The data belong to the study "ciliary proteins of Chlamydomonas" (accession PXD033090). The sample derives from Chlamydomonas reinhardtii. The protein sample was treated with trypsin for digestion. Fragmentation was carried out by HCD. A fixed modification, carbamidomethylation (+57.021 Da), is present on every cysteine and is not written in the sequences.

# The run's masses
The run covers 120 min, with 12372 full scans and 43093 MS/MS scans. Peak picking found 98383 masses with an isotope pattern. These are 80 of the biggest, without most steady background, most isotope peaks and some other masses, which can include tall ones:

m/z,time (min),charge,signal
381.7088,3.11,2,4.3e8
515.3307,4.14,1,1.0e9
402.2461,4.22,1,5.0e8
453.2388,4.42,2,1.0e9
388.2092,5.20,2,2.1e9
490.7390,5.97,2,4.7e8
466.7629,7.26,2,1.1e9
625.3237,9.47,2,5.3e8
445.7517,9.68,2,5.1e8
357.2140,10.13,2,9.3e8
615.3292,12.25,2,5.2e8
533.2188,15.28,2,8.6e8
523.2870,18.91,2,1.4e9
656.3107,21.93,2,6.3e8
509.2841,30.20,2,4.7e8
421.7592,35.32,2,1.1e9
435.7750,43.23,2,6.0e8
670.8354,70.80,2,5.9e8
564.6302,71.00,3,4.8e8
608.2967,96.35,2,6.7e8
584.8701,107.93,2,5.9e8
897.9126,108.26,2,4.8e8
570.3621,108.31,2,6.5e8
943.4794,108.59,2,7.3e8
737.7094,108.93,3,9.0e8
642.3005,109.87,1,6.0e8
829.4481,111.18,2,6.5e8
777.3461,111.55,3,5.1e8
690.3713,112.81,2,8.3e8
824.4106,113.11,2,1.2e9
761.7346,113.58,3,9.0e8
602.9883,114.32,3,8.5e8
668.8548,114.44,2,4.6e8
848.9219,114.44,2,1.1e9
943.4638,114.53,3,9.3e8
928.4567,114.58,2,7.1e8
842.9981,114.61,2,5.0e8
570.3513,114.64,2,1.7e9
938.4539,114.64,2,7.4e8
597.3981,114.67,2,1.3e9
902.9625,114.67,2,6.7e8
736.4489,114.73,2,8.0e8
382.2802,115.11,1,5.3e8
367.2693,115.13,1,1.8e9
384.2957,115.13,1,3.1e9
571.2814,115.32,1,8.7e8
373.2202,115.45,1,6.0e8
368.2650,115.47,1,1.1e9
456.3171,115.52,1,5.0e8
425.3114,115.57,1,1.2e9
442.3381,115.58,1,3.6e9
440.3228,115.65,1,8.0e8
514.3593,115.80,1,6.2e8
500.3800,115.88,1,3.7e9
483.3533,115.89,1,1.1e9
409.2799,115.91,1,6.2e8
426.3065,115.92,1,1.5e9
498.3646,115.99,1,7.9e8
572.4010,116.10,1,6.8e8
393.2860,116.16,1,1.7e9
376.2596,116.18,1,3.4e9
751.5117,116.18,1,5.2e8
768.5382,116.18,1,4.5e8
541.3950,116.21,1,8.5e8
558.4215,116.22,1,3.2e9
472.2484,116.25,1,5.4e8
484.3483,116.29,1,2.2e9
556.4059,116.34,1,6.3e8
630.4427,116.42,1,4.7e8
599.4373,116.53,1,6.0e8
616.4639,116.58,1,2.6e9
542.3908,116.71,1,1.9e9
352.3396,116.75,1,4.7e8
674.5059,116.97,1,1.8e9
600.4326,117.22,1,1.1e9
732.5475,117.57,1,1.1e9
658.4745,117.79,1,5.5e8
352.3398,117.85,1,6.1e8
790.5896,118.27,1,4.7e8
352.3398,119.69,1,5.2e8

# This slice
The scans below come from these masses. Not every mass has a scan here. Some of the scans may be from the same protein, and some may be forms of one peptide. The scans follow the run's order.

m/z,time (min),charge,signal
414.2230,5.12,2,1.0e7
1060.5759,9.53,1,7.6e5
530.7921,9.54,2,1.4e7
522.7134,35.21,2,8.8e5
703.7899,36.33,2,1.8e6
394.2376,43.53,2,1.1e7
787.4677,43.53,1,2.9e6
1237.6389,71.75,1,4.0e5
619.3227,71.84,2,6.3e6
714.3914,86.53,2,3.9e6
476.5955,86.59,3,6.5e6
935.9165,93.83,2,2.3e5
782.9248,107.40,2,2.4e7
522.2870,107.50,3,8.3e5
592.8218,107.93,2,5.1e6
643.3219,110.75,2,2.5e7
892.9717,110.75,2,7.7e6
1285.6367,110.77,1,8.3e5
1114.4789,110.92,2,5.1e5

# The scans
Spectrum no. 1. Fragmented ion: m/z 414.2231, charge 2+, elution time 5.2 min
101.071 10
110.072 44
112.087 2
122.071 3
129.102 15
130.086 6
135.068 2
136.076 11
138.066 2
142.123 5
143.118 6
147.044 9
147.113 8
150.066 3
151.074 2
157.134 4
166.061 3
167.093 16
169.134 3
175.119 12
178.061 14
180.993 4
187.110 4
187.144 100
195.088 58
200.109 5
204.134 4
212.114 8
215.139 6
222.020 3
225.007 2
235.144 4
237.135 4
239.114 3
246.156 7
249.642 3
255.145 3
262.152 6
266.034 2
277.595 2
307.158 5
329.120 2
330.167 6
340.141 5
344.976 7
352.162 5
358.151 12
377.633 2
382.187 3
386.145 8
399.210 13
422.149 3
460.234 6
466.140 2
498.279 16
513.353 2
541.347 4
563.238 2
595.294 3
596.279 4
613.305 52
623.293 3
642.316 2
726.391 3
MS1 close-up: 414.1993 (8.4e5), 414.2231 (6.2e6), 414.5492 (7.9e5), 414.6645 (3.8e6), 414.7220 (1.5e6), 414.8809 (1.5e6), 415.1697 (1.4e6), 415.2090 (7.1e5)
Annotated peaks:
imm(H): 110.072
imm(R-NH3): 112.087
y(1): 175.119
a(2): 187.144
b(2): 215.139
int. VH: 237.135
y(4) 2+: 249.642
y(2): 262.152
y(5) 2+: 307.158
b(3): 330.167
int. DVH: 352.162
y(3)-NH3: 382.187
y(3): 399.210
y(4): 498.279
y(5)-H2O: 595.294
y(5)-NH3: 596.279
y(5): 613.305
y(6): 726.391
Best match: TIDVHSR 99%

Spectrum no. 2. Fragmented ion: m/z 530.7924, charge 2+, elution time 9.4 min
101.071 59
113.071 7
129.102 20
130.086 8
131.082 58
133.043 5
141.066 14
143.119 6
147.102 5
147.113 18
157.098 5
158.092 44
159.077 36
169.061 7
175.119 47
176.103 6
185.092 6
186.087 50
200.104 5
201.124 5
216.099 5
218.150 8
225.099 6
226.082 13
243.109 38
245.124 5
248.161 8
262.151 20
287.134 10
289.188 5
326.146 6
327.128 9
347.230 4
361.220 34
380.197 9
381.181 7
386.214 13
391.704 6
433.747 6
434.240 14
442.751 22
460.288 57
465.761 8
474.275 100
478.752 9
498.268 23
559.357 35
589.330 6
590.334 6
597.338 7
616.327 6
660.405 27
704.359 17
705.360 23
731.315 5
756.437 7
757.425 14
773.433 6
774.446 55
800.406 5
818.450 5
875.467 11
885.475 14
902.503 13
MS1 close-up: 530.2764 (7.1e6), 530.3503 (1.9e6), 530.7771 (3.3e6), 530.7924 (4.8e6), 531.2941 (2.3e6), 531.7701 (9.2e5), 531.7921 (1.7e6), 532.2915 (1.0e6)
Annotated peaks:
imm(Q): 101.071
a(2): 131.082
b(2)-H2O: 141.066
y(1)-NH3: 158.092
b(2): 159.077
y(1): 175.119
int. AQ: 200.104
int. TV: 201.124
int. NT: 216.099
int. QN: 243.109
y(2)-NH3: 245.124
y(2): 262.151
b(3): 287.134
y(3): 361.220
y(8)-H2O 2+: 442.751
y(4): 460.288
y(5): 559.357
y(6): 660.405
y(7)-H2O: 756.437
y(7)-NH3: 757.425
y(7): 774.446
y(8)-NH3: 885.475
y(8): 902.503
Best match: SAQNTVVVSR 99%

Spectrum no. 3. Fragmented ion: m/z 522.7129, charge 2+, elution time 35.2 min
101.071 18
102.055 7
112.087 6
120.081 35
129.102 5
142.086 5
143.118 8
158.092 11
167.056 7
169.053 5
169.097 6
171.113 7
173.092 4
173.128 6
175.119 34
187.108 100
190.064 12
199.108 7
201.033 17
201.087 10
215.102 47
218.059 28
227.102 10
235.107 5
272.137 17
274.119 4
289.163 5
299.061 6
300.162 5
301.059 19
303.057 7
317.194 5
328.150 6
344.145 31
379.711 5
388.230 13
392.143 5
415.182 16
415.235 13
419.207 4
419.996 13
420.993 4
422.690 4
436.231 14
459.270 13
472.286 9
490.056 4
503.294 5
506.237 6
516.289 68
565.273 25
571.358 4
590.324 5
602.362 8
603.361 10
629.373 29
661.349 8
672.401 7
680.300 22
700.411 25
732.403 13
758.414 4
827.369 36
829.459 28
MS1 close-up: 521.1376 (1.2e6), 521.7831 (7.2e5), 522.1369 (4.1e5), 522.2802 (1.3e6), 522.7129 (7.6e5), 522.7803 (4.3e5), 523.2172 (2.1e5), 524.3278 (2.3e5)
Annotated peaks:
imm(E): 102.055
imm(R-NH3): 112.087
imm(F): 120.081
y(1)-NH3: 158.092
y(1): 175.119
a(2): 190.064
b(2): 218.059
y(2)-NH3: 272.137
y(2): 289.163
int. FDE: 392.143
y(3)-NH3: 419.207
y(3): 436.231
y(4): 565.273
y(5): 680.300
y(6): 827.369
Best match: GCFDEFNR 99%

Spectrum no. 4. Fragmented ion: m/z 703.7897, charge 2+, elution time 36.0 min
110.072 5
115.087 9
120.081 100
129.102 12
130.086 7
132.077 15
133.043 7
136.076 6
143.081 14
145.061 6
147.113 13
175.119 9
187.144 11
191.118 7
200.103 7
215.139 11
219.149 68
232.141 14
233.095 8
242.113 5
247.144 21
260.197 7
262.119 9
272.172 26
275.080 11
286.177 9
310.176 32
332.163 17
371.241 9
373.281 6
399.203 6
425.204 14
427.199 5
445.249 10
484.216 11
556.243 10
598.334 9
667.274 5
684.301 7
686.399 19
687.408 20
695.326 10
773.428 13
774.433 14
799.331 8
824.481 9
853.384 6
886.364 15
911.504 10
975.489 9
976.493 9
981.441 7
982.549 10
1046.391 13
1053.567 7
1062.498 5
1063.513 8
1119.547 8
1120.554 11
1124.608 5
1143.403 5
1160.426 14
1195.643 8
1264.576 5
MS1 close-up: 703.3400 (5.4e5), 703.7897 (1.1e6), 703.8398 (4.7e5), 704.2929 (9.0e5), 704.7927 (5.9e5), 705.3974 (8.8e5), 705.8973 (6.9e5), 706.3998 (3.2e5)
Annotated peaks:
imm(F): 120.081
y(1)-H2O: 129.102
y(1)-NH3: 130.086
imm(C(cam)): 133.043
imm(Y): 136.076
y(1): 147.113
a(2): 219.149
b(2): 247.144
int. FN: 262.119
int. NC: 275.080
y(2): 310.176
y(3): 425.204
y(4): 556.243
y(5)-NH3: 667.274
y(5): 684.301
y(6): 799.331
y(7): 886.364
y(8): 1046.391
y(9)-NH3: 1143.403
y(9): 1160.426
Best match: VFNCSDQMDYK 99%

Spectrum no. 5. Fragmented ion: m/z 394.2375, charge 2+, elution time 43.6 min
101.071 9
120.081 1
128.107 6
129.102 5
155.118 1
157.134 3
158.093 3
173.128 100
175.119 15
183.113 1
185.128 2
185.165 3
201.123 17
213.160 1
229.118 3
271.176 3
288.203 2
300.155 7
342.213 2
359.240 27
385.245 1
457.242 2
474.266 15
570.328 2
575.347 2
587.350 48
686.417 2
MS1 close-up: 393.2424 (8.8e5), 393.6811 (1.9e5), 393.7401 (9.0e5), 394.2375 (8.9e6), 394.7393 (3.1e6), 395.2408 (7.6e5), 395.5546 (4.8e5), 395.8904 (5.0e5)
Annotated peaks:
int. AI-CO: 157.134
y(1)-NH3: 158.093
a(2): 173.128
y(1): 175.119
b(2)-H2O: 183.113
int. AI: 185.128
int. VL-CO: 185.165
b(2): 201.123
int. VL: 213.160
int. LD: 229.118
y(2)-NH3: 271.176
y(2): 288.203
int. LDA: 300.155
y(3)-NH3: 342.213
y(3): 359.240
y(4)-NH3: 457.242
y(4): 474.266
y(5)-NH3: 570.328
y(5): 587.350
y(6): 686.417
Best match: TVLDAIR 99%

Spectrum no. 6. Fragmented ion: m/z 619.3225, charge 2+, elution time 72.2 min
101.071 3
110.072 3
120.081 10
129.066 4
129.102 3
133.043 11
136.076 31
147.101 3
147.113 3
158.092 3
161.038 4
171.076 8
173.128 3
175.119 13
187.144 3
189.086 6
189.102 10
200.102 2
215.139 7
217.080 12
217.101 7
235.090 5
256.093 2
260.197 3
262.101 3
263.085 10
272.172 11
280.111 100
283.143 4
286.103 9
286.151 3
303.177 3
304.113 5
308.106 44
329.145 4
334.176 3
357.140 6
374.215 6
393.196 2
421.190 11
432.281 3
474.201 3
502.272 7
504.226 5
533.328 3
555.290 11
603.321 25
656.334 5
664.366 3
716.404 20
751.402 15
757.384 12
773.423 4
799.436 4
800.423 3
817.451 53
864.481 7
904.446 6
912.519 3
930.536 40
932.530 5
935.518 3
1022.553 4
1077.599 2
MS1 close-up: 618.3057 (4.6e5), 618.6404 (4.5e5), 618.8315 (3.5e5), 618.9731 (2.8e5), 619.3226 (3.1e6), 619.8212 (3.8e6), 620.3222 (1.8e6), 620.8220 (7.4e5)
Annotated peaks:
imm(Q): 101.071
imm(F): 120.081
a(1): 133.043
y(1)-NH3: 158.092
y(1): 175.119
int. IT-CO: 187.144
int. QA: 200.102
int. IT: 215.139
a(2): 280.111
y(2)-NH3: 286.151
y(2): 303.177
b(2): 308.106
y(3): 374.215
a(3): 393.196
b(3): 421.190
y(4): 502.272
b(4)-H2O: 504.226
y(5): 603.321
y(6): 716.404
y(7)-H2O: 799.436
y(7)-NH3: 800.423
y(7): 817.451
y(8)-H2O: 912.519
y(8): 930.536
y(9): 1077.599
Best match: CFITLTQAQR 99%
Further peaks fit a co-eluting peptide: TDSALSMTTALK (2+, m/z 619.82): y(1) 147.113, b(2) 217.080, y(2) 260.197, b(3) 304.113, y(4) 432.281, y(5) 533.328, y(6) 664.366, y(7) 751.402, y(8) 864.481, y(9) 935.518, y(10) 1022.553

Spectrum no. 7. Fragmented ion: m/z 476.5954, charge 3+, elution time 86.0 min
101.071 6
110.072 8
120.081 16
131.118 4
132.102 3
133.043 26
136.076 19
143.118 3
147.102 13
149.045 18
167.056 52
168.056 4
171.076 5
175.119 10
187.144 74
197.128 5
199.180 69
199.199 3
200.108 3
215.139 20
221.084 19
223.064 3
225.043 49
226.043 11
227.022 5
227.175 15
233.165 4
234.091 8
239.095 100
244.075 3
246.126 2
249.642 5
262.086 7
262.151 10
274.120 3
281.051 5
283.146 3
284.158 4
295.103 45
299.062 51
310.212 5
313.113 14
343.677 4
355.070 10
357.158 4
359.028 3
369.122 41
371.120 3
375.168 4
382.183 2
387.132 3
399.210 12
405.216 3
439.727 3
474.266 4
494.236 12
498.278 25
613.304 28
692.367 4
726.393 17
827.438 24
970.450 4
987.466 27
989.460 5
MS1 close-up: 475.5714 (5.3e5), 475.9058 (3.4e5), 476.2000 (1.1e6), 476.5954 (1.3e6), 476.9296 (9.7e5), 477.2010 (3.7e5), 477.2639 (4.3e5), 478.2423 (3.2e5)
Relative to scan 1, the neutral mass is about 600.33 Da heavier. Recurring here: that scan's y(1), y(2), y(3), y(4), y(4) 2+, y(5) and y(6).
Annotated peaks:
imm(H): 110.072
imm(C(cam)): 133.043
y(1): 175.119
a(2): 199.180
y(3) 2+: 200.108
b(2): 227.175
y(4) 2+: 249.642
y(2): 262.151
b(3)-H2O: 310.212
int. TLC-H2O: 357.158
int. TLC: 375.168
y(3)-NH3: 382.183
y(3): 399.210
y(7)-H2O 2+: 405.216
y(8) 2+: 494.236
y(4): 498.278
y(5): 613.304
y(6): 726.393
y(7): 827.438
y(8): 987.466
Best match: LITLCTIDVHSR 99%

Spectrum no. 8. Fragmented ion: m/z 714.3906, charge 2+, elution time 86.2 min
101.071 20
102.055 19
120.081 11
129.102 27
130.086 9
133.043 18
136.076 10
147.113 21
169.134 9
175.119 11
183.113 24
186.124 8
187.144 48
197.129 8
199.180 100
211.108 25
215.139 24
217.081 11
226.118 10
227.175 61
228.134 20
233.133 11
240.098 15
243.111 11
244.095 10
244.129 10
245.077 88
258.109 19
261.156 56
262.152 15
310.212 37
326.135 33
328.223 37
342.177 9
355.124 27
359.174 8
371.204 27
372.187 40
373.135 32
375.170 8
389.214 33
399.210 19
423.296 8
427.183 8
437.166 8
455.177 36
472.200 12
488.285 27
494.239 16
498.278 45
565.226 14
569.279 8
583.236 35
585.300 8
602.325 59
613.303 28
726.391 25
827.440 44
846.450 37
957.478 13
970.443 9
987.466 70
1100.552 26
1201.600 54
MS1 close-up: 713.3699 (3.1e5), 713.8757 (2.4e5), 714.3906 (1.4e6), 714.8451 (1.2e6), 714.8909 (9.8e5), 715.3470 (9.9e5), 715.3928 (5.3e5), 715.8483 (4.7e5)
Same neutral mass as scan 7, in a different charge state and at about the same time. Shared peaks include that scan's y(2), y(3), y(4), y(5), y(6), y(7), y(8) and y(8) 2+.
Annotated peaks:
imm(C(cam)): 133.043
y(1): 175.119
a(2): 199.180
b(2): 227.175
y(2): 262.152
b(3)-H2O: 310.212
b(3): 328.223
int. TLC: 375.170
y(3): 399.210
b(4)-H2O: 423.296
y(8) 2+: 494.239
y(4): 498.278
y(5): 613.303
y(6): 726.391
y(7): 827.440
y(8)-NH3: 970.443
y(8): 987.466
y(9): 1100.552
y(10): 1201.600
Best match: LITLCTIDVHSR 99%

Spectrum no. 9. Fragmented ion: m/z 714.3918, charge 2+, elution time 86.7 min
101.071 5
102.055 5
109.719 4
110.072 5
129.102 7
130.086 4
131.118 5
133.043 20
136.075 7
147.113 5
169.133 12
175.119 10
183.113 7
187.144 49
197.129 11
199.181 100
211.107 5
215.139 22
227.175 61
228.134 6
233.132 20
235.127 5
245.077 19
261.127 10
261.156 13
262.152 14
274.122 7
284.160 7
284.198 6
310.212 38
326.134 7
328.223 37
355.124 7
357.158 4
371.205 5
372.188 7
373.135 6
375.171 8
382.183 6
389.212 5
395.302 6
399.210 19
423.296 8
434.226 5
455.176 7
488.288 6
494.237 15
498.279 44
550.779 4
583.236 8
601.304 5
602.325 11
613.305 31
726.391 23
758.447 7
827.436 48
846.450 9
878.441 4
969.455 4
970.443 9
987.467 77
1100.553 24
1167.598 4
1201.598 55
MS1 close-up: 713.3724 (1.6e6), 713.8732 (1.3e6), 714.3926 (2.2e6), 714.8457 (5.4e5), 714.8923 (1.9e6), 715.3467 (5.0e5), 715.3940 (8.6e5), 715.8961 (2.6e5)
Same precursor as scan 8. Shared peaks include that scan's y(4), y(5), y(6), y(7), y(8), y(8) 2+, y(9) and y(10).
Annotated peaks:
imm(H): 110.072
imm(C(cam)): 133.043
y(1): 175.119
int. IT-CO: 187.144
int. IT-H2O: 197.129
a(2): 199.181
int. IT: 215.139
b(2): 227.175
y(2): 262.152
int. LC: 274.122
b(3)-H2O: 310.212
b(3): 328.223
int. TLC-H2O: 357.158
int. TLC: 375.171
y(3)-NH3: 382.183
y(3): 399.210
b(4)-H2O: 423.296
y(8) 2+: 494.237
y(4): 498.279
y(9) 2+: 550.779
y(10) 2+: 601.304
y(5): 613.305
y(6): 726.391
y(7): 827.436
y(8)-H2O: 969.455
y(8)-NH3: 970.443
y(8): 987.467
y(9): 1100.553
y(10): 1201.598
Best match: LITLCTIDVHSR 99%

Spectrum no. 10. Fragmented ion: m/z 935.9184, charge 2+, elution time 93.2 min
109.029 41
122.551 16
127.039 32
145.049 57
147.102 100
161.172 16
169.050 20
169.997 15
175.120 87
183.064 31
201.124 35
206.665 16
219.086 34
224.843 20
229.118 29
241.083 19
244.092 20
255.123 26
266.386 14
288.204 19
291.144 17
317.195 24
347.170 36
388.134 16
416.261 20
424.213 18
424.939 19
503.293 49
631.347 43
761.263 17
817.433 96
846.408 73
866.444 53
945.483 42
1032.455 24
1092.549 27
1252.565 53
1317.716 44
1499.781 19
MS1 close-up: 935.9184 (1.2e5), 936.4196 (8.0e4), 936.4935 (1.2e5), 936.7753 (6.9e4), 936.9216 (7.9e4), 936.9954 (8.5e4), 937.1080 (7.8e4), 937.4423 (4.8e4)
Annotated peaks:
y(1): 175.120
a(2): 201.124
b(2): 229.118
y(2): 288.204
y(3): 416.261
y(4): 503.293
y(5): 631.347
b(6)-H2O: 761.263
y(6): 817.433
y(7): 945.483
y(8): 1092.549
y(9): 1252.565
Best match: VEDQM[+15.9949]CFQWQSQLR 99%

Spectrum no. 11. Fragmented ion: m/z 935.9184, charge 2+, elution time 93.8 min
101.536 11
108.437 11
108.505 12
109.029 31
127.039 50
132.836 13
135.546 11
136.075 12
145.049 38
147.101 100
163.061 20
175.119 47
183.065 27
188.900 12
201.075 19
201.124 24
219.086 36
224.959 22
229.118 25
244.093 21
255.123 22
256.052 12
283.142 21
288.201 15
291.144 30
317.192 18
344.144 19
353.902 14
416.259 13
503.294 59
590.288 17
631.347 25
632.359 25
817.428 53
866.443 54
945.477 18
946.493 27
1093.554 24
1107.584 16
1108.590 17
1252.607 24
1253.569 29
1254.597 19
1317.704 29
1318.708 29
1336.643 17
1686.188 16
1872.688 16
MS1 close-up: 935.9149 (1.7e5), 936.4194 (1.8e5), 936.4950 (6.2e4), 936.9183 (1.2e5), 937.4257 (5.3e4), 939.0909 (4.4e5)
The same precursor as scan 10. The peaks in common include that scan's b(2), y(1), y(2), y(3), y(4), y(5), y(6) and y(7).
Annotated peaks:
y(1): 175.119
a(2): 201.124
b(2): 229.118
y(2): 288.201
b(3): 344.144
y(3): 416.259
y(4): 503.294
y(5): 631.347
y(6): 817.428
y(7): 945.477
y(9): 1252.607
Best match: VEDQM[+15.9949]CFQWQSQLR 99%

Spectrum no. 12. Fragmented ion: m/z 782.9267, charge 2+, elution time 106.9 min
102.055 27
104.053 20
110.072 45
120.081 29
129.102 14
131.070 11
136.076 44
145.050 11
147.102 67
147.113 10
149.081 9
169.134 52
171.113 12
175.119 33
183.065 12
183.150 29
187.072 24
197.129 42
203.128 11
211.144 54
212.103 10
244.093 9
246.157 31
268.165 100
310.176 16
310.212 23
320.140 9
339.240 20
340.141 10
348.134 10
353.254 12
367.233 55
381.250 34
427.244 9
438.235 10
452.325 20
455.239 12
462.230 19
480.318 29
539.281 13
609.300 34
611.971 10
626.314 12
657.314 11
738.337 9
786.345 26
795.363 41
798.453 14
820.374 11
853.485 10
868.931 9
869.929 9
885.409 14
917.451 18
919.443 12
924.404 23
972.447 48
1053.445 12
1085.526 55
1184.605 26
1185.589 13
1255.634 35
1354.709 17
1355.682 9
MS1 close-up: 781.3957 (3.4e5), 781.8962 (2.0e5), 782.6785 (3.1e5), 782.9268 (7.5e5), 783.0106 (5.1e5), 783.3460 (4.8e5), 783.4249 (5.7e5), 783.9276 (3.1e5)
Annotated peaks:
y(1)-H2O: 129.102
imm(Y): 136.076
y(1): 147.113
a(2): 183.150
b(2): 211.144
int. PVA: 268.165
y(2): 310.176
b(3): 310.212
a(4): 353.254
int. PVAV: 367.233
b(4): 381.250
y(3): 438.235
a(5): 452.325
b(5): 480.318
y(4): 539.281
y(5): 626.314
y(6): 786.345
y(7): 885.409
y(8): 972.447
y(9): 1085.526
y(10): 1184.605
y(11): 1255.634
y(12): 1354.709
Best match: IPVAVLSVCSTQYK 99%

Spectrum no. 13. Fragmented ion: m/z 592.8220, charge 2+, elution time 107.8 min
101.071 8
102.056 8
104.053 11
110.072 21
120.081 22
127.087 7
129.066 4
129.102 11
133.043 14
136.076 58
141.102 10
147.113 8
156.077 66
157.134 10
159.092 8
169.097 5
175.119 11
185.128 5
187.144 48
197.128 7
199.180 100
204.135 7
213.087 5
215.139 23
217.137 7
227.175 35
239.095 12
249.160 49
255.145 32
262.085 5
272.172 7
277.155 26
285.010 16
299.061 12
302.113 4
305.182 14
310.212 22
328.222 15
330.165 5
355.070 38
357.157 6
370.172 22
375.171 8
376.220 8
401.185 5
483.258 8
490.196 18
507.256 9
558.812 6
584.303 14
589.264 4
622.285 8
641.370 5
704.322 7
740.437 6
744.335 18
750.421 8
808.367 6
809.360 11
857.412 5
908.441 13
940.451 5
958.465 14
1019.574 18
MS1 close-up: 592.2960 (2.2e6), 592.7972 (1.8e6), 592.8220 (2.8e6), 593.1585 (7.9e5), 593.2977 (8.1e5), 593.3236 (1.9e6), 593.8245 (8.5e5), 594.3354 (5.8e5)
Relative to scan 7, this peptide measures about 243.13 Da lighter. Shared peaks include scan 7's b(2). Moved by the same mass: scan 7's y(3) to 156.077 (y(1) here), y(4) to 255.145 (y(2) here), y(5) to 370.172 (y(3) here), y(6) to 483.258 (y(4) here), y(7) to 584.303 (y(5) here).
Annotated peaks:
imm(H): 110.072
imm(C(cam)): 133.043
y(1): 156.077
a(2): 199.180
b(2): 227.175
y(2): 255.145
b(3)-H2O: 310.212
b(3): 328.222
int. TID: 330.165
int. TLC-H2O: 357.157
y(3): 370.172
int. TLC: 375.171
y(4): 483.258
int. CTID: 490.196
y(5): 584.303
y(6): 744.335
y(7): 857.412
y(8)-H2O: 940.451
y(8): 958.465
Best match: LITLCTIDVH 99%

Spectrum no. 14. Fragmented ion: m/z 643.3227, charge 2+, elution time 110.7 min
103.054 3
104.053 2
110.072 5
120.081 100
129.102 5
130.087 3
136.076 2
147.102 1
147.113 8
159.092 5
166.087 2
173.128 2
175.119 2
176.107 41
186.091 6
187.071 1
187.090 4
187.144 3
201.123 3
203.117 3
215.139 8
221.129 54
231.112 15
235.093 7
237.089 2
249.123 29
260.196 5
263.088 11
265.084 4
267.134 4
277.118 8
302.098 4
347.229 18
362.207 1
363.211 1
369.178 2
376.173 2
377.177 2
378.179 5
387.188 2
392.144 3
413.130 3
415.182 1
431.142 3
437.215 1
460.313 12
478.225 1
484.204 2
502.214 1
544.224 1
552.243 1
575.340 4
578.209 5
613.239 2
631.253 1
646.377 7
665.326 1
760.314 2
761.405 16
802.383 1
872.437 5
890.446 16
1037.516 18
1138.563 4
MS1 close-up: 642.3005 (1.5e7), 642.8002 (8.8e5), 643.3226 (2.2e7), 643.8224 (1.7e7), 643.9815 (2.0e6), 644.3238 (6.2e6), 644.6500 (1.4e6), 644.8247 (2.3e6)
Annotated peaks:
imm(F): 120.081
y(1)-H2O: 129.102
y(1)-NH3: 130.087
y(1): 147.113
int. IS-CO: 173.128
int. DA: 187.071
int. IS: 201.123
a(2): 221.129
b(2)-H2O: 231.112
b(2): 249.123
y(2): 260.196
int. FE: 277.118
int. DAD: 302.098
y(3): 347.229
b(3)-H2O: 378.179
int. ADIS: 387.188
int. FED: 392.144
int. DADI: 415.182
int. EDAD: 431.142
y(8)-NH3 2+: 437.215
y(4): 460.313
y(5): 575.340
y(6): 646.377
y(7): 761.405
y(8)-H2O: 872.437
y(8): 890.446
y(9): 1037.516
y(10): 1138.563
Best match: FTFEDADISLK 99%

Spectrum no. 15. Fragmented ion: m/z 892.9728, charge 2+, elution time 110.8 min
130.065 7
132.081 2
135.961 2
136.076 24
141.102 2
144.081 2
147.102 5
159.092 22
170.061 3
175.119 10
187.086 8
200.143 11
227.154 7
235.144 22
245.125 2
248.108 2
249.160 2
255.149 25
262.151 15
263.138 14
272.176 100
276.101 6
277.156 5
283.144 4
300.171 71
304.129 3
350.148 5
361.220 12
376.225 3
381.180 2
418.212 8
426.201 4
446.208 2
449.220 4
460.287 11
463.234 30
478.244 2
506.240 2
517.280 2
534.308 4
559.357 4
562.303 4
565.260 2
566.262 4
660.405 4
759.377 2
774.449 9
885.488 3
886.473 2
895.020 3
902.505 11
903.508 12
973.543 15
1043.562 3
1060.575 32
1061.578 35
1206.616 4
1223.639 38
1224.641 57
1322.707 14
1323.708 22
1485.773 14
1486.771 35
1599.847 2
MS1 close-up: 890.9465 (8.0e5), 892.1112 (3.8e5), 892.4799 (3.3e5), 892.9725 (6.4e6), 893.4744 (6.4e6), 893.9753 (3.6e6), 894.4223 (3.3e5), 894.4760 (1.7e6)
Against scan 2, the neutral mass is about 724.36 Da heavier. The peaks in common include scan 2's y(1), y(2), y(3), y(4), y(5), y(6), y(7) and y(8).
Annotated peaks:
imm(Y): 136.076
imm(W): 159.092
y(1): 175.119
int. YV-CO: 235.144
y(2)-NH3: 245.125
int. IY-CO: 249.160
y(2): 262.151
int. YV: 263.138
a(2): 272.176
int. IY: 277.156
b(2): 300.171
y(3): 361.220
int. IYV: 376.225
int. YVY: 426.201
y(4): 460.287
b(3): 463.234
a(4): 534.308
y(5): 559.357
b(4): 562.303
y(6): 660.405
y(7): 774.449
y(8): 902.505
y(8) isotope: 903.508
y(9): 973.543
y(10): 1060.575
y(10) isotope: 1061.578
y(11)-NH3: 1206.616
y(11): 1223.639
y(11) isotope: 1224.641
y(12): 1322.707
y(13): 1485.773
Best match: WIYVYSAQNTVVVSR 99%

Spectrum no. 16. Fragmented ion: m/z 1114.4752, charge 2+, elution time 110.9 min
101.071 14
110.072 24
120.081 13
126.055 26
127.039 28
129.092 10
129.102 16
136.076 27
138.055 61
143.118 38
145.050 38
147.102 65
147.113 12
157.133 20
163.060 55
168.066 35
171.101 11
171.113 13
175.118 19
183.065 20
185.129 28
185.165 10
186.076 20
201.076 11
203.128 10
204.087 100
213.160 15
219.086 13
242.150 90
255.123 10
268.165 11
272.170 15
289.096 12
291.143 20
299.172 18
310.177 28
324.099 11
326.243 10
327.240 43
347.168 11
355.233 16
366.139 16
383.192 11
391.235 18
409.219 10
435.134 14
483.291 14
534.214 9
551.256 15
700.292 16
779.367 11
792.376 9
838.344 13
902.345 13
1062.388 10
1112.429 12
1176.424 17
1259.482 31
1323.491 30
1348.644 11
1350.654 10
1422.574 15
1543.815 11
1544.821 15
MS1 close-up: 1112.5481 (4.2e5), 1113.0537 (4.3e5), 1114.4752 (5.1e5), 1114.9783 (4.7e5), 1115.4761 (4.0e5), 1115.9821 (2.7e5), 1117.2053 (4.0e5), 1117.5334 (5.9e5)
Annotated peaks:
imm(Q): 101.071
imm(F): 120.081
y(1)-H2O: 129.102
imm(Y): 136.076
y(1): 147.113
a(2): 157.133
b(2): 185.129
b(3): 242.150
int. GIQ: 299.172
y(2): 310.177
a(4): 327.240
b(4): 355.233
b(5): 483.291
y(5): 700.292
y(7): 902.345
y(8): 1062.388
y(9)-CH4SO: 1112.429
y(9): 1176.424
y(10): 1323.491
y(11): 1422.574
Best match: ALGIQCYVFNCSDQM[+15.9949]DYK 99%

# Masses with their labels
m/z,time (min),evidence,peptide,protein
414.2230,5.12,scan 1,TIDVHSR,ODA4
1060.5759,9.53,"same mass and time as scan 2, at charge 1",SAQNTVVVSR,ODA4
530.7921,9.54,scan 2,SAQNTVVVSR,ODA4
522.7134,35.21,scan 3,GCFDEFNR,ODA4 (or a close relative)
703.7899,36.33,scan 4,VFNCSDQMDYK,ODA4
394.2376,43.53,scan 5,TVLDAIR,ODA4
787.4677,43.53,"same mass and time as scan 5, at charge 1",TVLDAIR,ODA4
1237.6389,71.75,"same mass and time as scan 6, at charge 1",CFITLTQAQR,ODA4
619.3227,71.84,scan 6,CFITLTQAQR,ODA4
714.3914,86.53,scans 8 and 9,LITLCTIDVHSR,ODA4
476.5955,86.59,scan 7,LITLCTIDVHSR,ODA4
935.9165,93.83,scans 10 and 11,VEDQM[+15.9949]CFQWQSQLR,ODA4
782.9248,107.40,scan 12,IPVAVLSVCSTQYK,ODA4
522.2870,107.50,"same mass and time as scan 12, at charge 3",IPVAVLSVCSTQYK,ODA4
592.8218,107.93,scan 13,LITLCTIDVH,ODA4
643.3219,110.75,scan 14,FTFEDADISLK,ODA4
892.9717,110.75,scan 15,WIYVYSAQNTVVVSR,ODA4
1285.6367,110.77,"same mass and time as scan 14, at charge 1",FTFEDADISLK,ODA4
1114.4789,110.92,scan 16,ALGIQCYVFNCSDQM[+15.9949]DYK,ODA4

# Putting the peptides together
- Scans 1, 2, 3, 4, 5, 6, 7, 8, 9, 10, 11, 12, 13, 14, 15 and 16: 13 peptides of Dynein beta chain, flagellar outer arm (ODA4, Q39565). These scans cover residues 1759-1773, 1825-1836, 1847-1860, 1901-1910, 1935-1952, 1968-1996 and 2002-2012 of its 4568 residues. 1 of the peptides could also come from a close relative.